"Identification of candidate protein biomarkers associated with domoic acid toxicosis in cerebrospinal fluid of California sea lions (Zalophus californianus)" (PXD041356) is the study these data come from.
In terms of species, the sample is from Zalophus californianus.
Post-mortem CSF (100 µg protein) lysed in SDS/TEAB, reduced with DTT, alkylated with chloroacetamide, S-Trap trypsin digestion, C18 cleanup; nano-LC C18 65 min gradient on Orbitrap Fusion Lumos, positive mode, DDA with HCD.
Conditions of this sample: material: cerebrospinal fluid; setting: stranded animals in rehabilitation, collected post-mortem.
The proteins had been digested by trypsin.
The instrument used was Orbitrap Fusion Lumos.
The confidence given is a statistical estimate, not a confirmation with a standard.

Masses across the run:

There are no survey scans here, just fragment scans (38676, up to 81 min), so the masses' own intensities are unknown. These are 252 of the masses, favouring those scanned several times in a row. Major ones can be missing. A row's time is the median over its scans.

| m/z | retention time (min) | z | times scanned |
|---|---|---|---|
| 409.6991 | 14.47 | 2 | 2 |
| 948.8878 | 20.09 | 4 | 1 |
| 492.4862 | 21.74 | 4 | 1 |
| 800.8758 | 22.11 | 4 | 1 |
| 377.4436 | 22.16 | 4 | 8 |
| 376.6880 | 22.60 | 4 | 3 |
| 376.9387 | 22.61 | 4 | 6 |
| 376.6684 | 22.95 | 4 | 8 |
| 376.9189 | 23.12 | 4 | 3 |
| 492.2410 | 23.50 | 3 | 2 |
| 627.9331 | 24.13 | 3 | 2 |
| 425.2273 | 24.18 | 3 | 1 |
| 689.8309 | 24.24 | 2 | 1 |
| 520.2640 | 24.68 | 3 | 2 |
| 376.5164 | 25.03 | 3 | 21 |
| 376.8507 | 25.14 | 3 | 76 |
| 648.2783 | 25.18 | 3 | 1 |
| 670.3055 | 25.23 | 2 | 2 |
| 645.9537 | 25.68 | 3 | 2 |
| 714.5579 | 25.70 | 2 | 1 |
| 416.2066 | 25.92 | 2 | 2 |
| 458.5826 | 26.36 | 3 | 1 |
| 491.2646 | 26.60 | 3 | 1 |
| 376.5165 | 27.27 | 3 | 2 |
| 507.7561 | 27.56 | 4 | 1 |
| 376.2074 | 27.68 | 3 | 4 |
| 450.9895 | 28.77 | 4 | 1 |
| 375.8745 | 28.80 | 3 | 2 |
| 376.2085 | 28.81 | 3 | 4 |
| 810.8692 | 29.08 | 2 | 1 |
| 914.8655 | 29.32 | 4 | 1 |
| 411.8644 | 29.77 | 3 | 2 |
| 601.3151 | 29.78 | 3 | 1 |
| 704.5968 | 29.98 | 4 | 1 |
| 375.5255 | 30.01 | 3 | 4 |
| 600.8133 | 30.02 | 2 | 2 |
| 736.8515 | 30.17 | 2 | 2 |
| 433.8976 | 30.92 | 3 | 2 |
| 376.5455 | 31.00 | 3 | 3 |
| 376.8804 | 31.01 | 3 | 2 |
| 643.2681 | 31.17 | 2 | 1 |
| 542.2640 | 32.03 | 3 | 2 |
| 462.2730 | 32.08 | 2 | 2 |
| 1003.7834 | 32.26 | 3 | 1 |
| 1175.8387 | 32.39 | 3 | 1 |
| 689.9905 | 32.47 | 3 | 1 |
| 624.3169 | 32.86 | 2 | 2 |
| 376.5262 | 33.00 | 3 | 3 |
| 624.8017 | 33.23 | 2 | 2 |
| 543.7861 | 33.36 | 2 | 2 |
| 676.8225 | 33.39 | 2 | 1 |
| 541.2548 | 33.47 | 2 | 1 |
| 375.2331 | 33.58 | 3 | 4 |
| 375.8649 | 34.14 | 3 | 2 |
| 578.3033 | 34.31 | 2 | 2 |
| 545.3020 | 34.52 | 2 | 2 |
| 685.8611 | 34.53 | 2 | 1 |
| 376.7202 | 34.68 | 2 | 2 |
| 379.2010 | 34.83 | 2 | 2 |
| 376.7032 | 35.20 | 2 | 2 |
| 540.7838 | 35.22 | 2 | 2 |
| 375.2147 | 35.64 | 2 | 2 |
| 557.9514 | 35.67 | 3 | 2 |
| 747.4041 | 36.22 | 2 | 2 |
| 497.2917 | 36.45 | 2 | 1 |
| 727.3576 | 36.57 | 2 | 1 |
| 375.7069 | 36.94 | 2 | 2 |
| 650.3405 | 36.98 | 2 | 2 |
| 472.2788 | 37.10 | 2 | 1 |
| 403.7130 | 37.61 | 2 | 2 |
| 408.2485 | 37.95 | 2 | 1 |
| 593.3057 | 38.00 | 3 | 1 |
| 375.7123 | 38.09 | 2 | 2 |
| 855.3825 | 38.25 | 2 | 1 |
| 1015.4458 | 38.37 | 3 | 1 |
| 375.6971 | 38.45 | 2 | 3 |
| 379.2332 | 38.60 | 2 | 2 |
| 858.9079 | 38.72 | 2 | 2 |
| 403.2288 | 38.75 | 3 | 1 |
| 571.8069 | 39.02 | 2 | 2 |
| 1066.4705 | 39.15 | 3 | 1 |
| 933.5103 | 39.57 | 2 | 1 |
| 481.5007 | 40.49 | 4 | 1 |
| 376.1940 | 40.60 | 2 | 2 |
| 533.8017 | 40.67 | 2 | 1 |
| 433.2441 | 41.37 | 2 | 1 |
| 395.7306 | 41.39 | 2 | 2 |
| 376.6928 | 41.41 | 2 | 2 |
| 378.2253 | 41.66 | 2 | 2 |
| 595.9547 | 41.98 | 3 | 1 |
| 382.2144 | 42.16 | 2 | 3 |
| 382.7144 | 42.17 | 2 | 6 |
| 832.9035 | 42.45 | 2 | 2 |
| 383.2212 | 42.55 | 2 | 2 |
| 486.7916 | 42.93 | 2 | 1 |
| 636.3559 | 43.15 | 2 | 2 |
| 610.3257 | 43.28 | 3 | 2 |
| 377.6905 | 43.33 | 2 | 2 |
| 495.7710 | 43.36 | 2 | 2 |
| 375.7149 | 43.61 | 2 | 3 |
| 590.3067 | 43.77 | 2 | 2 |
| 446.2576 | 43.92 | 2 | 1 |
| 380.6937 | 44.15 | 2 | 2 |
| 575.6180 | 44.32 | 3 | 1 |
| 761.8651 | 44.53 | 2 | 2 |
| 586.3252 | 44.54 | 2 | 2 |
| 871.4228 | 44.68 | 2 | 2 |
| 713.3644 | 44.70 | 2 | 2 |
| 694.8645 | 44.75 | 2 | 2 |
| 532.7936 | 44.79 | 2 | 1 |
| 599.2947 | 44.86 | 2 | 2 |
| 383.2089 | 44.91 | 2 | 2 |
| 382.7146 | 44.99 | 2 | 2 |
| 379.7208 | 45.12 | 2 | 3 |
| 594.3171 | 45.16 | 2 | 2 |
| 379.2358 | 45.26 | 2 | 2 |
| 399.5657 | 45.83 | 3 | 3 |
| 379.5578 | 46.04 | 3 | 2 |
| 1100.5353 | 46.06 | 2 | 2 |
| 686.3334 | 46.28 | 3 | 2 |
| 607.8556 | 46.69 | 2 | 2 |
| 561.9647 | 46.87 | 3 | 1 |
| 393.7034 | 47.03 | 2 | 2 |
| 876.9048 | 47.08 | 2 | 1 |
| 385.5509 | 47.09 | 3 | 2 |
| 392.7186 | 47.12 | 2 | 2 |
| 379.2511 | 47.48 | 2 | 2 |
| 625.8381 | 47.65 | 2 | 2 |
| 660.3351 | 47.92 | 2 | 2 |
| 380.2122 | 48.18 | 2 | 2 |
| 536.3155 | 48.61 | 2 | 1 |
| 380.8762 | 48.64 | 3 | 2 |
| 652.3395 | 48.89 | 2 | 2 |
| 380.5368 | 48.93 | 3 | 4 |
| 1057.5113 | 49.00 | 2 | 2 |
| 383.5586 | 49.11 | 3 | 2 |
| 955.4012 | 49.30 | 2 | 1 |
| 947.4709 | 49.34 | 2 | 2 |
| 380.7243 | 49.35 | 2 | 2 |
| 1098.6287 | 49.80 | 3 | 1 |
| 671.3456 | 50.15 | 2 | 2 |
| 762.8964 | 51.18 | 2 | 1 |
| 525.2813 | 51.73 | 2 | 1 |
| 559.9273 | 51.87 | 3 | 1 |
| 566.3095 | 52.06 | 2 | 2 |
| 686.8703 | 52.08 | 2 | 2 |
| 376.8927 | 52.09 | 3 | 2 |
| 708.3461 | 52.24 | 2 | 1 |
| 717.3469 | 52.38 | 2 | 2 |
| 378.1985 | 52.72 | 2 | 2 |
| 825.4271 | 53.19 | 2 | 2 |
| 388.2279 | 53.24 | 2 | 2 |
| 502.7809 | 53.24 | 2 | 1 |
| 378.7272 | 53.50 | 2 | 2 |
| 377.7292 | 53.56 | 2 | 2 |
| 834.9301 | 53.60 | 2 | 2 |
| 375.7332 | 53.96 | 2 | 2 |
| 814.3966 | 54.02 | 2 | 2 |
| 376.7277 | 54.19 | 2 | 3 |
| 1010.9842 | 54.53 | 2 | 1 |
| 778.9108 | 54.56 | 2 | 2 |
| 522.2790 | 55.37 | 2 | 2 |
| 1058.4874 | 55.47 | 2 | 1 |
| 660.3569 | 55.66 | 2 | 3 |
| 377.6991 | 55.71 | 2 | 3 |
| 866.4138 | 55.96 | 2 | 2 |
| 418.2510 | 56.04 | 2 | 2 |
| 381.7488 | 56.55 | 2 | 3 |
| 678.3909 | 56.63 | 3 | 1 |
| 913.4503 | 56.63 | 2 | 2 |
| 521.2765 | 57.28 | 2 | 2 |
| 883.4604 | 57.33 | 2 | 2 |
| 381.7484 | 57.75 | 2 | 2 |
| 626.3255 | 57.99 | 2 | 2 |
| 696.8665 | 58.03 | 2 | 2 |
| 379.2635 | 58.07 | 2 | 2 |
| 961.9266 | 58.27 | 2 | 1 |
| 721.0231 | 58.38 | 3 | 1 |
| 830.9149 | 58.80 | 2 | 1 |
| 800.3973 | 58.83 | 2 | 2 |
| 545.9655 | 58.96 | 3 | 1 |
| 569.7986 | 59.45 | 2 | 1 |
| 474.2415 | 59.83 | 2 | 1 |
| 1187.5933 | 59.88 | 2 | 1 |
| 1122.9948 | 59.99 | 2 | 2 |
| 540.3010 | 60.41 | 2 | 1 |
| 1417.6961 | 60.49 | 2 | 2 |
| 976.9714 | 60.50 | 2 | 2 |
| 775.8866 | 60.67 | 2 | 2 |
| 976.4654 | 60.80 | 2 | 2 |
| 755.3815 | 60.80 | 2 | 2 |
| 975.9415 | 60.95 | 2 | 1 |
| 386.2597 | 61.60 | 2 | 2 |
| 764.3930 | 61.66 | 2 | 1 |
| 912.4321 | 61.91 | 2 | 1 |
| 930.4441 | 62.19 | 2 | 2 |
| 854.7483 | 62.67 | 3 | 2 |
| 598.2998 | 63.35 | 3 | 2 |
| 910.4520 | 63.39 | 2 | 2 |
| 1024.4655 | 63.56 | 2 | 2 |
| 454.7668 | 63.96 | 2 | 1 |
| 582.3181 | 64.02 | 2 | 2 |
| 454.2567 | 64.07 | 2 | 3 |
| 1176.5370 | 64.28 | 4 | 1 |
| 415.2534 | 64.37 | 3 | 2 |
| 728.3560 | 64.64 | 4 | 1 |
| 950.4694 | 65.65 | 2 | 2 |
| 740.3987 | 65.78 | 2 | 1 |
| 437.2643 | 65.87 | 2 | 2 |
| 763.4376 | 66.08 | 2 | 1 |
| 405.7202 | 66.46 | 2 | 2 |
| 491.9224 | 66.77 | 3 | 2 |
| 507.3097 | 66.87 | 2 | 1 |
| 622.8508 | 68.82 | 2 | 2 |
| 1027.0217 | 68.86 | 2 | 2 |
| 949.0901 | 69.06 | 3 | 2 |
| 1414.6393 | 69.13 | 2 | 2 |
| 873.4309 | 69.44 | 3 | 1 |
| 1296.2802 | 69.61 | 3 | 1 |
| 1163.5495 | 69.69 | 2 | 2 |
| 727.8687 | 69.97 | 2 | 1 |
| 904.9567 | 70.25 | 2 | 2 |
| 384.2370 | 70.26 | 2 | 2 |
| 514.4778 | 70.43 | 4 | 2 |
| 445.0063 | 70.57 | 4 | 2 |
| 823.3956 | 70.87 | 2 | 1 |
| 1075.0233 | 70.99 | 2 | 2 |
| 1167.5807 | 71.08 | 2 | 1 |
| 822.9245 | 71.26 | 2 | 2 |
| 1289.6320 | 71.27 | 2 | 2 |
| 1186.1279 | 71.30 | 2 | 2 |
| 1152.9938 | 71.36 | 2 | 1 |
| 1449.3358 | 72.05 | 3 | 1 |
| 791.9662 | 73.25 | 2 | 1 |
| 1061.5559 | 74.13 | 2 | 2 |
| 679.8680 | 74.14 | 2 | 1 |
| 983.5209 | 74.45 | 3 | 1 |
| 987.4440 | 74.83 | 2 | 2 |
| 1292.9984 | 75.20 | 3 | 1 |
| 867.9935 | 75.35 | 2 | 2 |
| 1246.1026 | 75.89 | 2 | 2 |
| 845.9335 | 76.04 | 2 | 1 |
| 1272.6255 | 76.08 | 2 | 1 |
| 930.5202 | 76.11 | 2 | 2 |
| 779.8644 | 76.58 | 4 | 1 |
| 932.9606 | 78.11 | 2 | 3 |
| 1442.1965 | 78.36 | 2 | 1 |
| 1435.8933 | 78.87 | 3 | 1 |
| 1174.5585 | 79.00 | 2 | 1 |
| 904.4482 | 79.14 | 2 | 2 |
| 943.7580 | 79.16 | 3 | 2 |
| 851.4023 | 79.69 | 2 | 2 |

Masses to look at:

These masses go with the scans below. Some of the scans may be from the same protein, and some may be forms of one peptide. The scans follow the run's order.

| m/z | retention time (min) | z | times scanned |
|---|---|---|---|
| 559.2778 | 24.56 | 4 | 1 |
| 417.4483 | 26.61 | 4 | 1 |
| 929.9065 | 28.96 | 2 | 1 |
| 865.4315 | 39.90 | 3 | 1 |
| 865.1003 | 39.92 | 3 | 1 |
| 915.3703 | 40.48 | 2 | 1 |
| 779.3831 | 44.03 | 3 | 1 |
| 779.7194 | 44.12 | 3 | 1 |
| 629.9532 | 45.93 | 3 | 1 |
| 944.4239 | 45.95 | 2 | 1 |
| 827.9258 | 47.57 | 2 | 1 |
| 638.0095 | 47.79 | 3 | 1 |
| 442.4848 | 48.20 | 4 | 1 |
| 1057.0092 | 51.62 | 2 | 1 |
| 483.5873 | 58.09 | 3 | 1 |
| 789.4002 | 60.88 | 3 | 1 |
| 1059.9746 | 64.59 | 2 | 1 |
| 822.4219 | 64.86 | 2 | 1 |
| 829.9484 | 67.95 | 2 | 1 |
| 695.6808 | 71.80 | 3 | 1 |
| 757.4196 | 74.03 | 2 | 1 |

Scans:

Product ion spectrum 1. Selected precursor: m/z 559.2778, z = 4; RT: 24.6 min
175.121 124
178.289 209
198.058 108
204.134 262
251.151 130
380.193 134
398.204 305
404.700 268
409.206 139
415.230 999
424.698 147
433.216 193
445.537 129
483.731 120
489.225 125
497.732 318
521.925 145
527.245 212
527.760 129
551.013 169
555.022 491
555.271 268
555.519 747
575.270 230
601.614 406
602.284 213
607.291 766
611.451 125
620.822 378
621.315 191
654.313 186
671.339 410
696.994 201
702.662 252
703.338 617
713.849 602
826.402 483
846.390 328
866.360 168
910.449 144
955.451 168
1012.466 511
Best hit: KGDQELHGEPTRVQEDPNGK
Probability: 90%
From: Cell adhesion molecule 3 (CADM3, A0A6J2EDW5)
Peak identities:
* 415.230 = y4
* 607.291 = b16 3+
* 713.849 = y13 2+
* 555.022 = prec-NH3 4+
* 671.339 = b6
* 620.822 = y11 2+
* 497.732 = b9 2+
* 398.204 = y4-NH3
* 555.271 = prec-NH3 4+ iso1
* 404.700 = b7 2+
* 204.134 = y2
* 702.662 = y19 3+
* 433.216 = b8 2+
* 654.313 = b6-NH3
* 424.698 = b8-NH3 2+
* 521.925 = y14 3+
* 910.449 = b16 2+
* 380.193 = internal ELH
* 251.151 = internal LH
* 489.225 = b9-NH3 2+

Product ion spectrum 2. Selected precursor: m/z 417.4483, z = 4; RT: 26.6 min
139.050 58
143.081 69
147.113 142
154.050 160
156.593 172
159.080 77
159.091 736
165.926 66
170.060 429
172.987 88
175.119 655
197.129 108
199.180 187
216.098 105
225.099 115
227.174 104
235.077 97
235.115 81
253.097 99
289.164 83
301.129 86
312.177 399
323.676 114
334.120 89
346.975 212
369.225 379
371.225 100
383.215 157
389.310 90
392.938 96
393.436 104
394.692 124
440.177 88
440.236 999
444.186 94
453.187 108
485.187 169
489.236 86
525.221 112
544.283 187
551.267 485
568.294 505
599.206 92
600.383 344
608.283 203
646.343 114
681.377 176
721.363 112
Best hit: WM[Oxidation]YHHSQLQGAHR
Probability: 98%
From: Aflatoxin B1 aldehyde reductase member 4 (LOC113923795, A0A6J2D979)
Peak identities:
* 440.236 = y4
* 159.091 = immonium W
* 175.119 = y1
* 568.294 = y5
* 551.267 = y5-NH3
* 312.177 = y2
* 681.377 = y6
* 156.593 = y2 2+
* 485.187 = b7-NH3 2+
* 383.215 = y3
* 225.099 = internal HS
* 525.221 = internal YHHS
* 216.098 = internal SQ
* 334.120 = b2
* 301.129 = internal YH

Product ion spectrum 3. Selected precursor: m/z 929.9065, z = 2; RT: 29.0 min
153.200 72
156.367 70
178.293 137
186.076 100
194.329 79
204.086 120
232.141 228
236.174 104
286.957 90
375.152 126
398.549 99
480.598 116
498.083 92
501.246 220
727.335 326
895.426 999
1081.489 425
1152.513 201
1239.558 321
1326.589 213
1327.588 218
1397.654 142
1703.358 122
Best hit: ASDTSASSAGEPAPEGPDGR
Probability: 99%
From: pantothenate kinase (PANK2, A0A6J2FIK3)
Peak identities:
* 895.426 = y9
* 1081.489 = y11
* 727.335 = y7
* 1239.558 = y13
* 232.141 = y2
* 501.246 = y5
* 1327.588 = y14 iso1
* 1326.589 = y14
* 1152.513 = y12
* 375.152 = b4

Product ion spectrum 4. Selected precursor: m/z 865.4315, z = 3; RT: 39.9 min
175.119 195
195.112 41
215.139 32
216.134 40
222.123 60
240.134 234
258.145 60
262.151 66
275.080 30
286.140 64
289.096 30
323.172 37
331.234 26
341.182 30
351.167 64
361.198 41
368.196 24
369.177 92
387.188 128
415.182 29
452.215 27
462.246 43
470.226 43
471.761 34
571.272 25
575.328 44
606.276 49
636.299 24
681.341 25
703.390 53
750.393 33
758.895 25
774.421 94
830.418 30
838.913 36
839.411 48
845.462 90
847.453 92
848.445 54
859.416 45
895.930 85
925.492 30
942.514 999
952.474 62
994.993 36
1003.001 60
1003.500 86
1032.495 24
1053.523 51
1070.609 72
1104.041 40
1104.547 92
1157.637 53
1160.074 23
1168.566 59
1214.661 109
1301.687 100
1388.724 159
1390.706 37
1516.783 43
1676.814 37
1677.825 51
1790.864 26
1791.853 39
Best hit: EKETTTLNC[Carbamidomethyl]QSSGSKPAAQLTWR as its M+1 isotope
Probability: 99%
From: Cell adhesion molecule 3 (CADM3, A0A6J2EDW5)
Peak identities:
* 942.514 = y8
* 240.134 = b2-H2O
* 175.119 = y1
* 1388.724 = y13
* 387.188 = b3
* 1214.661 = y11
* 1301.687 = y12
* 774.421 = y6
* 1104.547 = y20 2+ iso1
* 369.177 = b3-H2O
* 845.462 = y7
* 1003.500 = y18 2+ iso1
* 895.930 = y16 2+
* 1070.609 = y9
* 286.140 = b5-H2O 2+
* 952.474 = y17 2+
* 258.145 = b2
* 1003.001 = y18 2+
* 1168.566 = y21 2+
* 703.390 = y5
* 1157.637 = y10
* 1677.825 = y15 iso1
* 1053.523 = y19 2+
* 839.411 = y15 2+ iso1
* 859.416 = prec-NH3 3+
* 575.328 = y4
* 462.246 = y3
* 1516.783 = y14
* 470.226 = b4-H2O
* 361.198 = y2
* 216.134 = internal SK
* 1104.041 = y20 2+
* 1791.853 = y16 iso1
* 1676.814 = y15
* 838.913 = y15 2+
* 471.761 = y8 2+
* 215.139 = internal TL
* 289.096 = internal C[Carbamidomethyl]Q
* 275.080 = internal NC[Carbamidomethyl]
* 925.492 = y8-NH3
* 1790.864 = y16
* 758.895 = y14 2+
* 571.272 = b5-H2O

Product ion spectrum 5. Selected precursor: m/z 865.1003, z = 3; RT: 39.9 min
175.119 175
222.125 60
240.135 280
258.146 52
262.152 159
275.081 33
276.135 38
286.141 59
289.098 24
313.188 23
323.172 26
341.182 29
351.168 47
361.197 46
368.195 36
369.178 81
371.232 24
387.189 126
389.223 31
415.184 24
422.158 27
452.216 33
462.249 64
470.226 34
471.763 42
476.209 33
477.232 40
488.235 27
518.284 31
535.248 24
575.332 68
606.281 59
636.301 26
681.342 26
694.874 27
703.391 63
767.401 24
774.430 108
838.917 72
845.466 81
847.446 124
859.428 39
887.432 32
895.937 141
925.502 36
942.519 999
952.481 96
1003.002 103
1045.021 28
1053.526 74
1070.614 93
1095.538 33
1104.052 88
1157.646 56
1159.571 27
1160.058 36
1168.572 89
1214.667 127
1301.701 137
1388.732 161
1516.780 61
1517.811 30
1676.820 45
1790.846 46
Best hit: EKETTTLNC[Carbamidomethyl]QSSGSKPAAQLTWR
Probability: 99%
From: Cell adhesion molecule 3 (CADM3, A0A6J2EDW5)
Peak identities:
* 942.519 = y8
* 240.135 = b2-H2O
* 175.119 = y1
* 1388.732 = y13
* 895.937 = y16 2+
* 1301.701 = y12
* 1214.667 = y11
* 387.189 = b3
* 774.430 = y6
* 1003.002 = y18 2+
* 952.481 = y17 2+
* 1070.614 = y9
* 1168.572 = y21 2+
* 1104.052 = y20 2+
* 845.466 = y7
* 369.178 = b3-H2O
* 1053.526 = y19 2+
* 838.917 = y15 2+
* 575.332 = y4
* 462.249 = y3
* 703.391 = y5
* 1516.780 = y14
* 286.141 = b5-H2O 2+
* 1157.646 = y10
* 258.146 = b2
* 361.197 = y2
* 1676.820 = y15
* 471.763 = y8 2+
* 859.428 = prec-NH3 3+
* 1160.058 = y21-NH3 2+
* 368.195 = internal PAAQ
* 470.226 = b4-H2O
* 1095.538 = y20-NH3 2+
* 275.081 = internal NC[Carbamidomethyl]
* 887.432 = y16-NH3 2+
* 1045.021 = y19-NH3 2+
* 488.235 = b4
* 694.874 = y13 2+
* 1159.571 = y21-H2O 2+
* 289.098 = internal C[Carbamidomethyl]Q
* 313.188 = internal SKP

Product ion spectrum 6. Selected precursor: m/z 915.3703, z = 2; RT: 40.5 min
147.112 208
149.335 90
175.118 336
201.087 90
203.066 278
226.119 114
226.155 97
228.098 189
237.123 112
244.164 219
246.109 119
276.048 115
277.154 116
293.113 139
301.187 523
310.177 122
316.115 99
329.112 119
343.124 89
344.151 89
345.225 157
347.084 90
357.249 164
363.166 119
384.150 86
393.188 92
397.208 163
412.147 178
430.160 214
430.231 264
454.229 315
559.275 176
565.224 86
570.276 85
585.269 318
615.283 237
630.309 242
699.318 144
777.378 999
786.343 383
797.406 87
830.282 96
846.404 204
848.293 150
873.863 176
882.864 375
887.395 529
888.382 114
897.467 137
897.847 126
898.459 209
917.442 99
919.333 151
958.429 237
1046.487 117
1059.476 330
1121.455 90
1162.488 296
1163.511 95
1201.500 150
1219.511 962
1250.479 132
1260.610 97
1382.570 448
Best hit: SDSGTYGCTATSNMGSYK
Probability: 99%
From: Cell adhesion molecule 3 (CADM3, A0A6J2EDW5)
Peak identities:
* 1219.511 = y12
* 887.395 = y8
* 1382.570 = y13
* 786.343 = y7
* 1059.476 = y10
* 585.269 = y5
* 454.229 = y4
* 1162.488 = y11
* 203.066 = b2
* 958.429 = y9
* 430.160 = b5-H2O
* 147.112 = y1
* 228.098 = internal SGT-H2O
* 397.208 = y3
* 1201.500 = y12-H2O
* 699.318 = y6
* 310.177 = y2
* 246.109 = internal SGT
* 329.112 = b4-H2O

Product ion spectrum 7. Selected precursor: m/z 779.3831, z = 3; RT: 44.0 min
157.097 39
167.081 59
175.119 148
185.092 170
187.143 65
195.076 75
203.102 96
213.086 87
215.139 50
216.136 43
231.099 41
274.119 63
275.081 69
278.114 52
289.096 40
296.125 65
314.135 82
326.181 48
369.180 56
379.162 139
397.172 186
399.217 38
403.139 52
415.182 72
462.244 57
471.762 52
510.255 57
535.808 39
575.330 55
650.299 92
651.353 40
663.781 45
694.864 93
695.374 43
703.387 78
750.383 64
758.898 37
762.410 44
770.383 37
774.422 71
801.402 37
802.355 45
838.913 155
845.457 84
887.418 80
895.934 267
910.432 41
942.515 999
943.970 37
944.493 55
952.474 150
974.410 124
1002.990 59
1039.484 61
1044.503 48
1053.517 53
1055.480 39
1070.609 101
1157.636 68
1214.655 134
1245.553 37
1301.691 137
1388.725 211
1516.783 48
Compared with scan 5, this peptide measures about 257.15 Da lighter. Shared peaks include scan 5's y13, y13 2+, y14, y15 2+, y16 2+, y17 2+, y18 2+ and y19 2+.
Best hit: ETTTLNC[Carbamidomethyl]QSSGSKPAAQLTWR
Probability: 99%
From: Cell adhesion molecule 3 (CADM3, A0A6J2EDW5)
Peak identities:
* 942.515 = y8
* 895.934 = y16 2+
* 1388.725 = y13
* 838.913 = y15 2+
* 952.474 = y17 2+
* 175.119 = y1
* 1301.691 = y12
* 1214.655 = y11
* 1070.609 = y9
* 203.102 = a2
* 694.864 = y13 2+
* 213.086 = b2-H2O
* 845.457 = y7
* 314.135 = b3-H2O
* 887.418 = y16-NH3 2+
* 703.387 = y5
* 415.182 = b4-H2O
* 774.422 = y6
* 275.081 = internal NC[Carbamidomethyl]
* 1157.636 = y10
* 187.143 = internal TL-CO
* 750.383 = y14-NH3 2+
* 1002.990 = y18 2+
* 462.244 = y3
* 575.330 = y4
* 1053.517 = y19 2+
* 471.762 = y8 2+
* 403.139 = internal NC[Carbamidomethyl]Q
* 215.139 = internal TL
* 1516.783 = y14
* 1044.503 = y19-H2O 2+
* 216.136 = internal SK
* 231.099 = b2
* 651.353 = y12 2+
* 289.096 = internal C[Carbamidomethyl]Q
* 535.808 = y9 2+
* 758.898 = y14 2+
* 943.970 = y17-NH3 2+

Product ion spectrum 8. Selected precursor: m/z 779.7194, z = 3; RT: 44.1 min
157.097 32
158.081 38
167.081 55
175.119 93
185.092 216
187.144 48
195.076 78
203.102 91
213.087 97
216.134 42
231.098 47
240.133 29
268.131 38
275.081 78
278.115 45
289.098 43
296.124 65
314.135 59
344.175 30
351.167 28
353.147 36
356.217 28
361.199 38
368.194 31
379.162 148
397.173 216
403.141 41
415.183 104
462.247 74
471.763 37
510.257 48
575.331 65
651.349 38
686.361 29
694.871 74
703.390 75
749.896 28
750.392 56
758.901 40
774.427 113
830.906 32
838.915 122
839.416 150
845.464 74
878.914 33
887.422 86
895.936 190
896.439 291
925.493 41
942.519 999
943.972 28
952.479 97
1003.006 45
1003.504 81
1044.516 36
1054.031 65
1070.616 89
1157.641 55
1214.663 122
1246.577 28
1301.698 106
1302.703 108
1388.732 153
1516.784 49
Best hit: ETTTLNC[Carbamidomethyl]QSSGSKPAAQLTWR as its M+1 isotope
Probability: 99%
From: Cell adhesion molecule 3 (CADM3, A0A6J2EDW5)
Peak identities:
* 942.519 = y8
* 896.439 = y16 2+ iso1
* 895.936 = y16 2+
* 1388.732 = y13
* 839.416 = y15 2+ iso1
* 838.915 = y15 2+
* 1214.663 = y11
* 774.427 = y6
* 1302.703 = y12 iso1
* 1301.698 = y12
* 415.183 = b4-H2O
* 213.087 = b2-H2O
* 952.479 = y17 2+
* 175.119 = y1
* 203.102 = a2
* 1070.616 = y9
* 887.422 = y16-NH3 2+
* 1003.504 = y18 2+ iso1
* 275.081 = internal NC[Carbamidomethyl]
* 703.390 = y5
* 462.247 = y3
* 845.464 = y7
* 694.871 = y13 2+
* 575.331 = y4
* 314.135 = b3-H2O
* 750.392 = y14-NH3 2+
* 1157.641 = y10
* 1516.784 = y14
* 231.098 = b2
* 1003.006 = y18 2+
* 289.098 = internal C[Carbamidomethyl]Q
* 216.134 = internal SK
* 403.141 = internal NC[Carbamidomethyl]Q
* 925.493 = y8-NH3
* 758.901 = y14 2+
* 651.349 = y12 2+
* 361.199 = y2
* 471.763 = y8 2+
* 1044.516 = y19-H2O 2+
* 368.194 = internal PAAQ
* 344.175 = y2-NH3
* 240.133 = internal PAA
* 686.361 = y5-NH3
* 943.972 = y17-NH3 2+
* 749.896 = y14-H2O 2+

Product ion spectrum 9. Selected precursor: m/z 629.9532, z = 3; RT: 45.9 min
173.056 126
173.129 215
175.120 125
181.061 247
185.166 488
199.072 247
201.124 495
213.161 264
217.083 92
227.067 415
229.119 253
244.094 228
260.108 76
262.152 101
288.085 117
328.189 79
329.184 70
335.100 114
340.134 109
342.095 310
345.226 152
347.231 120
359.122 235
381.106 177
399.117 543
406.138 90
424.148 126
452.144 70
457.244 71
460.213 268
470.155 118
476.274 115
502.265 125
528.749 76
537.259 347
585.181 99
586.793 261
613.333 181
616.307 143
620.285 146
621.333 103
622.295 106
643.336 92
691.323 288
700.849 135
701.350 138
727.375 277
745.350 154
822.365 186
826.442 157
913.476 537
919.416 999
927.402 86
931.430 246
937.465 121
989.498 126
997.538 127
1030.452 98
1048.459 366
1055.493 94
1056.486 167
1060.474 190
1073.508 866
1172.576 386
Best hit: EDDGADIVC[Carbamidomethyl]SVNHESLK
Probability: 99%
From: Cell adhesion molecule 3 (CADM3, A0A6J2EDW5)
Peak identities:
* 1073.508 = y9
* 399.117 = b4-H2O
* 913.476 = y8
* 227.067 = b2-H2O
* 1172.576 = y10
* 537.259 = y9 2+
* 342.095 = b3-H2O
* 727.375 = y6
* 586.793 = y10 2+
* 359.122 = internal DDGA
* 244.094 = internal DGA
* 613.333 = y5
* 1056.486 = y9-NH3
* 826.442 = y7
* 701.350 = y12 2+ iso1
* 700.849 = y12 2+
* 347.231 = y3
* 470.155 = b5-H2O
* 288.085 = internal DDG
* 476.274 = y4
* 585.181 = b6-H2O
* 1055.493 = y9-H2O
* 643.336 = y11 2+
* 217.083 = a2
* 328.189 = internal DIV
* 528.749 = y9-NH3 2+
* 457.244 = y8 2+
Looks chimeric with: VIEPMAC[Carbamidomethyl]DGLR, charge 2, m/z 630.81; its peaks: y1 175.120, b2 213.161, y3 345.226, y5 620.285, y6 691.323, y7 822.365, y8 919.416, y9 1048.459

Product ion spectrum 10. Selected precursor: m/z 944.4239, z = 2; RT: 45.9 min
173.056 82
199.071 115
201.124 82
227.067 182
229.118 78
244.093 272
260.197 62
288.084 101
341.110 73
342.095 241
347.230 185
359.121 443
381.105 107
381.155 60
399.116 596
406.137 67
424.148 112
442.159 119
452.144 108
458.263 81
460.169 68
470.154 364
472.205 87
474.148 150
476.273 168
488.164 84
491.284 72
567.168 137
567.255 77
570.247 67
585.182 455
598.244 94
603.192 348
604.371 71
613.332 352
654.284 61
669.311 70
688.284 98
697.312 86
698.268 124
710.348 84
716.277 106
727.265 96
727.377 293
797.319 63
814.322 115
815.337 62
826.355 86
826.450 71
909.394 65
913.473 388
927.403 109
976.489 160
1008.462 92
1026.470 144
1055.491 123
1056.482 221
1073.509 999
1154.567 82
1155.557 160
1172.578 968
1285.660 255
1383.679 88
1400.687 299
Same neutral mass as scan 9, in a different charge state and at about the same time. The peaks in common include scan 9's y3, y4, y5, y6, y7, y8, y9 and y10.
Best hit: EDDGADIVC[Carbamidomethyl]SVNHESLK
Probability: 99%
From: Cell adhesion molecule 3 (CADM3, A0A6J2EDW5)
Peak identities:
* 1073.509 = y9
* 1172.578 = y10
* 399.116 = b4-H2O
* 585.182 = b6-H2O
* 359.121 = internal DDGA
* 913.473 = y8
* 470.154 = b5-H2O
* 613.332 = y5
* 603.192 = b6
* 1400.687 = y12
* 727.377 = y6
* 244.093 = internal DGA
* 1285.660 = y11
* 342.095 = b3-H2O
* 1056.482 = y9-NH3
* 347.230 = y3
* 227.067 = b2-H2O
* 476.273 = y4
* 1155.557 = y10-NH3
* 698.268 = b7-H2O
* 1055.491 = y9-H2O
* 716.277 = b7
* 288.084 = internal DDG
* 688.284 = a7
* 488.164 = b5
* 710.348 = y6-NH3
* 1154.567 = y10-H2O
* 201.124 = internal SL
* 173.056 = internal DG
* 458.263 = y4-H2O
* 229.118 = internal DI
* 826.450 = y7
* 460.169 = a5
* 260.197 = y2
* 381.155 = internal NHE

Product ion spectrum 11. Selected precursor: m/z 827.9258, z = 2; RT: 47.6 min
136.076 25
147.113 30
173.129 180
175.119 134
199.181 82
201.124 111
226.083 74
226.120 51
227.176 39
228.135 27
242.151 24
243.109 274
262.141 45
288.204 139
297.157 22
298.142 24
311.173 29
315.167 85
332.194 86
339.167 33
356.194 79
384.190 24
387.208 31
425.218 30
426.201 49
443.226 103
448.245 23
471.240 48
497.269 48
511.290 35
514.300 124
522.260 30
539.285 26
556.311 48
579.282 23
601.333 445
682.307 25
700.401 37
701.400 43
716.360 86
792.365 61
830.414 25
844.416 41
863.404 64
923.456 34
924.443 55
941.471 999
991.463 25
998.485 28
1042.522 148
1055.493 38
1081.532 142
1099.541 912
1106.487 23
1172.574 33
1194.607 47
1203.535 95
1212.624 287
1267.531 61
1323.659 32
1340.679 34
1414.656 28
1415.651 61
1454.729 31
Best hit: SLNQLGTPQDSPELR
Probability: 99%
From: Syntaxin-7 (STX7, A0A6J2DU17)
Peak identities:
* 941.471 = y8
* 1099.541 = y10
* 601.333 = y5
* 1212.624 = y11
* 243.109 = internal NQ
* 173.129 = a2
* 1042.522 = y9
* 1081.532 = y10-H2O
* 288.204 = y2
* 175.119 = y1
* 514.300 = y4
* 201.124 = b2
* 443.226 = b4
* 716.360 = y6
* 315.167 = b3
* 356.194 = internal LNQ
* 924.443 = y8-NH3
* 226.120 = internal PQ
* 426.201 = b4-NH3
* 556.311 = b5
* 497.269 = y4-NH3
* 471.240 = y8 2+
* 1194.607 = y11-H2O
* 844.416 = y7
* 923.456 = y8-H2O
* 1340.679 = y12
* 1323.659 = y12-NH3
* 1454.729 = y13
* 425.218 = b4-H2O
* 228.135 = internal LN
* 539.285 = b5-NH3
* 242.151 = internal QL
* 298.142 = b3-NH3
* 384.190 = internal GTPQ
* 297.157 = b3-H2O

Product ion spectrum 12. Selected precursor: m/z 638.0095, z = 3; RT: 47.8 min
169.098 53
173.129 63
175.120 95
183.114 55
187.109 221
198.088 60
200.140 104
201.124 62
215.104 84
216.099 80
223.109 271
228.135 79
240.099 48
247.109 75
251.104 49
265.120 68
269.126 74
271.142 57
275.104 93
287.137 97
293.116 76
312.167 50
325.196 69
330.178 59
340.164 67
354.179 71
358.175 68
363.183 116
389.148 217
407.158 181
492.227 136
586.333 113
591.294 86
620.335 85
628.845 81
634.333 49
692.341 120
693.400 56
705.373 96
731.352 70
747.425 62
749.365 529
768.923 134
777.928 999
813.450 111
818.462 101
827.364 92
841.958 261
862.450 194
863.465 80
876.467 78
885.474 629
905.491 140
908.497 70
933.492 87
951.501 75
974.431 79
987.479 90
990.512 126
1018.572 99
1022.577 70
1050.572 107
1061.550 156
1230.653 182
Best hit: AASGAPARPATVLGTVEMGR
Probability: 99%
From: Aflatoxin B1 aldehyde reductase member 4 (LOC113923795, A0A6J2D979)
Peak identities:
* 777.928 = y15 2+
* 885.474 = y18 2+
* 749.365 = y7
* 841.958 = y17 2+
* 862.450 = y8
* 1230.653 = y12
* 492.227 = y4
* 768.923 = y15-H2O 2+
* 692.341 = y6
* 363.183 = y3
* 813.450 = y16 2+
* 1050.572 = b12
* 287.137 = b4
* 175.120 = y1
* 933.492 = b11-H2O
* 591.294 = y5
* 216.099 = internal ASG
* 876.467 = y18-H2O 2+
* 951.501 = b11
* 269.126 = b4-H2O
* 731.352 = y7-H2O
* 1022.577 = a12
* 358.175 = b5
* 340.164 = b5-H2O
* 173.129 = internal TV-CO
* 201.124 = internal TV
* 198.088 = internal ASG-H2O
* 330.178 = a5
* 183.114 = internal TV-H2O
* 169.098 = internal AP

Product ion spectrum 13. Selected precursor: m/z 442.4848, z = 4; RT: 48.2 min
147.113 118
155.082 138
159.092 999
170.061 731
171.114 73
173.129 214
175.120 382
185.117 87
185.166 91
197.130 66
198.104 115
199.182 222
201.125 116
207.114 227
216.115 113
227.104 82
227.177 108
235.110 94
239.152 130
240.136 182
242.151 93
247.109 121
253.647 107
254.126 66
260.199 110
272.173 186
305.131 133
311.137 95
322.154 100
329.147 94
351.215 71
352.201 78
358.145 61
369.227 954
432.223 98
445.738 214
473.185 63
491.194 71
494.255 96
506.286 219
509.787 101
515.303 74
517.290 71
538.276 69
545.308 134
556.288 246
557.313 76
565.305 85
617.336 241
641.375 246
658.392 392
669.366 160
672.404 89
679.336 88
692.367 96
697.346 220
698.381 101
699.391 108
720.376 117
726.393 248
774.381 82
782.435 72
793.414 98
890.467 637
Best hit: WYASLQKPTWHPPR
Probability: 99%
From: Translocator protein (TSPO, A0A6J2D5Y6)
Peak identities:
* 159.092 = immonium W
* 369.227 = y3
* 890.467 = y7
* 175.120 = y1
* 506.286 = y4
* 445.738 = y7 2+
* 272.173 = y2
* 253.647 = y4 2+
* 509.787 = y8 2+
* 322.154 = a2
* 793.414 = y6
* 692.367 = y5
* 185.117 = y3 2+
* 565.305 = y9-NH3 2+
* 352.201 = y3-NH3
* 351.215 = y3-H2O

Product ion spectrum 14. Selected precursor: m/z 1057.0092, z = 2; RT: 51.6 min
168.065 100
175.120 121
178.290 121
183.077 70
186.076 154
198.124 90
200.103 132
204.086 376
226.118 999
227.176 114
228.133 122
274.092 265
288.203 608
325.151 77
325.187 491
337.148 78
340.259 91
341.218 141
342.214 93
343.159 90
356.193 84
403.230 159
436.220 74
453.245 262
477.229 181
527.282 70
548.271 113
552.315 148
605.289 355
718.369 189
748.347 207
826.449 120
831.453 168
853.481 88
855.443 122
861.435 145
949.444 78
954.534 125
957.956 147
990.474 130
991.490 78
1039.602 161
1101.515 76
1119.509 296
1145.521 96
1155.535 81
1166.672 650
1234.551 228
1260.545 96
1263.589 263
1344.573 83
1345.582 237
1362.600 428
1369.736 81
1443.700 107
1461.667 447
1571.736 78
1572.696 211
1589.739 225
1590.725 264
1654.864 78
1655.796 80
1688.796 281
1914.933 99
Best hit: AQPQVQVQDEEITEDDLR
Probability: 99%
From: Syntaxin-7 (STX7, A0A6J2DU17)
Peak identities:
* 288.203 = y2
* 325.187 = internal PQV
* 1461.667 = y12
* 1362.600 = y11
* 1119.509 = y9
* 1688.796 = y14
* 453.245 = internal QPQV
* 1345.582 = y11-NH3
* 1234.551 = y10
* 1589.739 = y13
* 1572.696 = y13-NH3
* 748.347 = y6
* 403.230 = y3
* 552.315 = internal PQVQV
* 861.435 = y7
* 200.103 = b2
* 990.474 = y8
* 175.120 = y1
* 343.159 = internal VQD
* 356.193 = internal QVQ
* 1571.736 = y13-H2O
* 1101.515 = y9-H2O
* 183.077 = b2-NH3

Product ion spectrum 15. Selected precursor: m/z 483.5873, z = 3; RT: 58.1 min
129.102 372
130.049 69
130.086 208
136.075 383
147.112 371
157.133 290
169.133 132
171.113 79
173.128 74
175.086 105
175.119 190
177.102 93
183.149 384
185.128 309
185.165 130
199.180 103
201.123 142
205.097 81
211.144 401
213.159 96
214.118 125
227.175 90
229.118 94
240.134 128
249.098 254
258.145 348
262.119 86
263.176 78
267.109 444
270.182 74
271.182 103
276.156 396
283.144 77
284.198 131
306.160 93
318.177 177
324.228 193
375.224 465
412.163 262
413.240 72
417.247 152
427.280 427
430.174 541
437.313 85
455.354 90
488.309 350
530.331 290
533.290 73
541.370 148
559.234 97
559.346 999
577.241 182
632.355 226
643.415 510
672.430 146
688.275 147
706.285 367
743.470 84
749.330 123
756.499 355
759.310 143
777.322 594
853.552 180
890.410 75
Best hit: EHYFEAIALVEK
Probability: 99%
From: Aflatoxin B1 aldehyde reductase member 4 (LOC113923795, A0A6J2D979)
Peak identities:
* 559.346 = y5
* 777.322 = b6
* 430.174 = b3
* 375.224 = y3
* 267.109 = b2
* 276.156 = y2
* 136.075 = immonium Y
* 129.102 = y1-H2O
* 147.112 = y1
* 706.285 = b5
* 488.309 = y4
* 258.145 = y2-H2O
* 185.128 = internal AI
* 157.133 = internal AI-CO
* 412.163 = b3-H2O
* 249.098 = b2-H2O
* 130.086 = y1-NH3
* 577.241 = b4
* 688.275 = b5-H2O
* 672.430 = y6
* 759.310 = b6-H2O
* 201.123 = internal VE-CO
* 284.198 = internal ALV
* 185.165 = internal LV-CO
* 749.330 = a6
* 559.234 = b4-H2O
* 213.159 = internal LV
* 229.118 = internal VE
* 743.470 = y7
* 890.410 = b7
* 413.240 = internal ALVE

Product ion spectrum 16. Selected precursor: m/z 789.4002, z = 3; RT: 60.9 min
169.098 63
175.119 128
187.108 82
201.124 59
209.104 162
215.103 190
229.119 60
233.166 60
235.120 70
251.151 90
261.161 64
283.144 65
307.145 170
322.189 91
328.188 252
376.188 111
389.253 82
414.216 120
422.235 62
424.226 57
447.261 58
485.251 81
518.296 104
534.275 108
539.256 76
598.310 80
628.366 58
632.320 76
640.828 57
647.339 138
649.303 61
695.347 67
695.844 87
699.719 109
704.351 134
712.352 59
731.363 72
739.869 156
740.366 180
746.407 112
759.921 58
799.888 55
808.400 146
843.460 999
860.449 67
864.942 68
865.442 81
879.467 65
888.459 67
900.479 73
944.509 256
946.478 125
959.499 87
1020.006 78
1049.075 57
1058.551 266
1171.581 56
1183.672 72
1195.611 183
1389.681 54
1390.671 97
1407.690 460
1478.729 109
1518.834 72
Best hit: VDLFYLHAPDHNTPVEETLR
Probability: 99%
From: Aflatoxin B1 aldehyde reductase member 4 (LOC113923795, A0A6J2D979)
Peak identities:
* 843.460 = y7
* 1407.690 = y12
* 1058.551 = y9
* 944.509 = y8
* 328.188 = b3
* 215.103 = b2
* 1195.611 = y10
* 740.366 = y13 2+ iso1
* 209.104 = internal HA
* 739.869 = y13 2+
* 808.400 = y14 2+
* 647.339 = y5
* 704.351 = y12 2+
* 175.119 = y1
* 946.478 = y16 2+
* 414.216 = internal YLH
* 746.407 = y6
* 376.188 = internal DLF
* 1478.729 = y13
* 518.296 = y4
* 1390.671 = y12-NH3
* 322.189 = internal LHA
* 251.151 = internal LH
* 695.844 = y12-H2O 2+ iso1
* 959.499 = b8
* 389.253 = y3
* 187.108 = a2
* 865.442 = y15 2+ iso1
* 485.251 = internal YLHA
* 598.310 = y10 2+
* 1020.006 = y17 2+
* 539.256 = internal DLFY
* 864.942 = y15 2+
* 888.459 = b7
* 695.347 = y12-H2O 2+
* 261.161 = internal LF
* 169.098 = internal AP
* 422.235 = y7 2+
* 233.166 = internal LF-CO
* 229.119 = internal DL
* 201.124 = internal DL-CO
* 424.226 = internal LFY
* 1171.581 = b10
* 799.888 = y14-NH3 2+
* 1389.681 = y12-H2O

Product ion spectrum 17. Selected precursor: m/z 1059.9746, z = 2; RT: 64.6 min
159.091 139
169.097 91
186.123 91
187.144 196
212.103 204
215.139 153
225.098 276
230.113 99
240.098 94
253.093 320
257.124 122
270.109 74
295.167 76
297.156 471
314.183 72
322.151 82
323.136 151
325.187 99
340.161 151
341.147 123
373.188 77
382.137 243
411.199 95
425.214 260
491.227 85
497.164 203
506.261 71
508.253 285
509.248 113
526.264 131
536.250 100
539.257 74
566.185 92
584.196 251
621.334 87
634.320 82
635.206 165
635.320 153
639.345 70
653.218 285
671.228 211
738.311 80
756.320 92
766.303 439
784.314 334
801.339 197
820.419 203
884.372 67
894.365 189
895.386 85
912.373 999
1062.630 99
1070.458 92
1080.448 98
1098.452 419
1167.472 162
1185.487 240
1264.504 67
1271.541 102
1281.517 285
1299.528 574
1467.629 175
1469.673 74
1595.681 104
Best hit: DHEDSSLQWSNPAQQTLY
Probability: 99%
From: Cell adhesion molecule 3 (CADM3, A0A6J2EDW5)
Peak identities:
* 912.373 = b8
* 1299.528 = b11
* 297.156 = internal PAQ
* 766.303 = b7-H2O
* 1098.452 = b9
* 784.314 = b7
* 253.093 = b2
* 1281.517 = b11-H2O
* 653.218 = b6-H2O
* 225.098 = a2
* 425.214 = internal PAQQ
* 584.196 = b5
* 382.137 = b3
* 1185.487 = b10
* 671.228 = b6
* 212.103 = internal NP
* 820.419 = y7
* 497.164 = b4
* 187.144 = internal TL-CO
* 894.365 = b8-H2O
* 1467.629 = b13
* 1167.472 = b10-H2O
* 215.139 = internal TL
* 159.091 = immonium W
* 526.264 = internal PAQQT
* 257.124 = internal QQ
* 1595.681 = b14
* 1271.541 = a11
* 230.113 = internal QT
* 1080.448 = b9-H2O
* 411.199 = internal NPAQ
* 1070.458 = a9
* 566.185 = b5-H2O
* 756.320 = a7
* 169.097 = internal PA
* 634.320 = y5-H2O
* 295.167 = y2
* 506.261 = y4-H2O
* 639.345 = internal PAQQTL
* 884.372 = a8

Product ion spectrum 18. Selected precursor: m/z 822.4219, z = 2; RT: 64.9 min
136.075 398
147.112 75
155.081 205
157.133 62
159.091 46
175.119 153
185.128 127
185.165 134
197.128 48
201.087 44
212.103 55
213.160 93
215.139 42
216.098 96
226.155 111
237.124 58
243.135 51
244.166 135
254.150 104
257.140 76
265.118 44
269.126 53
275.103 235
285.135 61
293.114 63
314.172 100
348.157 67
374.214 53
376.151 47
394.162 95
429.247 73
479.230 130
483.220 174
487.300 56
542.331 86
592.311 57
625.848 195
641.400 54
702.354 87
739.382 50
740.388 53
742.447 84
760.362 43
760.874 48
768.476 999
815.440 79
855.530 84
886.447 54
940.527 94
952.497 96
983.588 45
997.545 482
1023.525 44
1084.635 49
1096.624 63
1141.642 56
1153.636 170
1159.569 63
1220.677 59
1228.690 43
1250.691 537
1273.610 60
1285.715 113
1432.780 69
Best hit: [Acetyl]-SYTPGVGGDPALLAQR
Probability: 99%
From: Syntaxin-7 (STX7, A0A6J2DU17)
Peak identities:
* 768.476 = y7
* 1250.691 = y13
* 997.545 = y10
* 136.075 = immonium Y
* 275.103 = b2-H2O
* 155.081 = internal PG
* 625.848 = y13 2+
* 483.220 = internal PGVGGD
* 1153.636 = y12
* 175.119 = y1
* 185.128 = internal AL
* 254.150 = internal PGV
* 394.162 = b3
* 940.527 = y9
* 293.114 = b2
* 1096.624 = y11
* 157.133 = internal AL-CO
* 487.300 = y4
* 374.214 = y3
* 376.151 = b3-H2O
* 265.118 = a2

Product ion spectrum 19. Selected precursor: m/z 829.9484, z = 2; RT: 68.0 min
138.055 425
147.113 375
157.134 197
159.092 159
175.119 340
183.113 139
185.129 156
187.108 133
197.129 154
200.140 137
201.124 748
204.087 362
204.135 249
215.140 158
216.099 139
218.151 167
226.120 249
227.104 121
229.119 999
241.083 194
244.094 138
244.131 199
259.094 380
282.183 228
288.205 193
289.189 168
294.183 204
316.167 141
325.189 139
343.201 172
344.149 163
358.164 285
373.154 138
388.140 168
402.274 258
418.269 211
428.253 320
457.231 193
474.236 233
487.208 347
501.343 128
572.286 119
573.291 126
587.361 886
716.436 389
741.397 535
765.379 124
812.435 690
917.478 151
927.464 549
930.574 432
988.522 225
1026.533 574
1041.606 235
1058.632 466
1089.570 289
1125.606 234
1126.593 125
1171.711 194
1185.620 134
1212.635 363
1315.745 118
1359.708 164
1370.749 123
Best hit: LSVFSVVDAPVAPSDR
Probability: 90%
From: Presequence protease, mitochondrial (PITRM1, A0A6J2D529)
Peak identities:
* 201.124 = b2
* 812.435 = y8
* 1026.533 = y10
* 927.464 = y9
* 741.397 = y7
* 1212.635 = y12
* 175.119 = y1
* 1125.606 = y11
* 474.236 = y4
* 282.183 = b3-H2O
* 1359.708 = y13
* 183.113 = b2-H2O
Looks chimeric with: VEEEIQTLSQVLAAK, charge 2, m/z 829.45; its peaks: y1 147.113, y2 218.151, b2 229.119, y3 289.189, b3 358.164, y4 402.274, b4 487.208, y5 501.343, y7 716.436, y9 930.574, y10 1058.632, y11 1171.711

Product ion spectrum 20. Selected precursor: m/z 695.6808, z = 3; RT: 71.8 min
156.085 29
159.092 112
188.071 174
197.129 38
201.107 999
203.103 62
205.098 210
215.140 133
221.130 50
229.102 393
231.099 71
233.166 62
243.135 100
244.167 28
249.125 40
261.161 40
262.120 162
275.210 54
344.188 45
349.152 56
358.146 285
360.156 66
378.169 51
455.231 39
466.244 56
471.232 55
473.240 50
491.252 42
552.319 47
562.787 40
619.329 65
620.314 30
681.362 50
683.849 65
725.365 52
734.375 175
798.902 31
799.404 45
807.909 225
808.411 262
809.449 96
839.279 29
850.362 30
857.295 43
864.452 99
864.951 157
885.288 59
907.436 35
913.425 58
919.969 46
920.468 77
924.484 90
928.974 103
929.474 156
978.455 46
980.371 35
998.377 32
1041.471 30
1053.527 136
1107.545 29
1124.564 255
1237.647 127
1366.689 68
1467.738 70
Best hit: NGWILPTVYQGMYNATTR
Probability: 90%
From: Aflatoxin B1 aldehyde reductase member 4 (LOC113923795, A0A6J2D979)
Peak identities:
* 358.146 = b3
* 808.411 = y14 2+ iso1
* 807.909 = y14 2+
* 864.951 = y15 2+ iso1
* 159.092 = immonium W
* 864.452 = y15 2+
* 913.425 = y8
* 471.232 = b4
* 725.365 = y6
* 681.362 = b6
* 799.404 = y14-H2O 2+ iso1
* 798.902 = y14-H2O 2+
* 1041.471 = y9

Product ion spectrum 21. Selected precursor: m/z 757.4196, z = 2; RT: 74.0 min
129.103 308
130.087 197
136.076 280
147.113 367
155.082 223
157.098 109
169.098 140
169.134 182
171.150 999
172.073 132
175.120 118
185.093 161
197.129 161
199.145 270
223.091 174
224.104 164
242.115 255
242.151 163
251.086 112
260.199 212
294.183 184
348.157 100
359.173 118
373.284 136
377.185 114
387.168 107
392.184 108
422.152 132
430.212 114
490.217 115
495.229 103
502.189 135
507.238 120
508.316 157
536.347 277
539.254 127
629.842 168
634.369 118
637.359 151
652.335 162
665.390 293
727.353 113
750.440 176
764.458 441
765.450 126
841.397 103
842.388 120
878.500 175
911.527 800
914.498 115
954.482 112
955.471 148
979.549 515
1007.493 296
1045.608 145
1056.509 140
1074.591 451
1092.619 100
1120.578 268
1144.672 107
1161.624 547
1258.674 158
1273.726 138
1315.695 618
Best hit: no peptide assigned

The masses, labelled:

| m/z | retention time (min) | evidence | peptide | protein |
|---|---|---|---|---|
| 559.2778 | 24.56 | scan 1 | KGDQELHGEPTRVQEDPNGK | CADM3 |
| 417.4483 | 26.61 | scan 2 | WM[Oxidation]YHHSQLQGAHR | Aflatoxin B1 aldehyde reductase member 4 (A0A6J2D979) |
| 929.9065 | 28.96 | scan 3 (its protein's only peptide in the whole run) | ASDTSASSAGEPAPEGPDGR | PANK2 (rests on one peptide) |
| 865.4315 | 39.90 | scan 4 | EKETTTLNC[Carbamidomethyl]QSSGSKPAAQLTWR as its M+1 isotope | CADM3 |
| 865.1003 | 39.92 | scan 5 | EKETTTLNC[Carbamidomethyl]QSSGSKPAAQLTWR | CADM3 |
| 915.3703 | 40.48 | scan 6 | SDSGTYGCTATSNMGSYK | CADM3 |
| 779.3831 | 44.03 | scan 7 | ETTTLNC[Carbamidomethyl]QSSGSKPAAQLTWR | CADM3 |
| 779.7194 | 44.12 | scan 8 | ETTTLNC[Carbamidomethyl]QSSGSKPAAQLTWR as its M+1 isotope | CADM3 |
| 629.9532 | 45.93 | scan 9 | EDDGADIVC[Carbamidomethyl]SVNHESLK | CADM3 |
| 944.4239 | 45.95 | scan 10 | EDDGADIVC[Carbamidomethyl]SVNHESLK | CADM3 |
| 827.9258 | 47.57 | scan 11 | SLNQLGTPQDSPELR | STX7 |
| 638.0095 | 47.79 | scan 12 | AASGAPARPATVLGTVEMGR | Aflatoxin B1 aldehyde reductase member 4 (A0A6J2D979) |
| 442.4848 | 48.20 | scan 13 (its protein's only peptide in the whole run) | WYASLQKPTWHPPR | TSPO (rests on one peptide) |
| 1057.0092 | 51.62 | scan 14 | AQPQVQVQDEEITEDDLR | STX7 |
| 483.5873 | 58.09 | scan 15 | EHYFEAIALVEK | Aflatoxin B1 aldehyde reductase member 4 (A0A6J2D979) |
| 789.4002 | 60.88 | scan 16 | VDLFYLHAPDHNTPVEETLR | Aflatoxin B1 aldehyde reductase member 4 (A0A6J2D979) |
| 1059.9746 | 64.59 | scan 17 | DHEDSSLQWSNPAQQTLY | CADM3 |
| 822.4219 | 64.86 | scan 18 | [Acetyl]-SYTPGVGGDPALLAQR | STX7 |
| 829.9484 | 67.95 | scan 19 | LSVFSVVDAPVAPSDR | PITRM1 |
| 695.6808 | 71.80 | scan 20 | NGWILPTVYQGMYNATTR | Aflatoxin B1 aldehyde reductase member 4 (A0A6J2D979) |
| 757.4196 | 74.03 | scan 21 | unassigned | - |

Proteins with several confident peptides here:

- Scans 1, 4, 5, 6, 7, 8, 9, 10 and 17: 6 peptides of Cell adhesion molecule 3 (CADM3, A0A6J2EDW5). These scans cover residues 86-103, 176-218, 233-249 and 324-341 of its 430 residues.
- Scans 2, 12, 15, 16 and 20: 5 peptides of Aflatoxin B1 aldehyde reductase member 4 (LOC113923795, A0A6J2D979). These scans cover residues 44-63, 149-168, 202-219, 281-292 and 312-324 of its 373 residues.
- Scans 11, 14 and 18: 3 peptides of Syntaxin-7 (STX7, A0A6J2DU17). These scans cover residues 2-17, 35-49 and 149-166 of its 261 residues.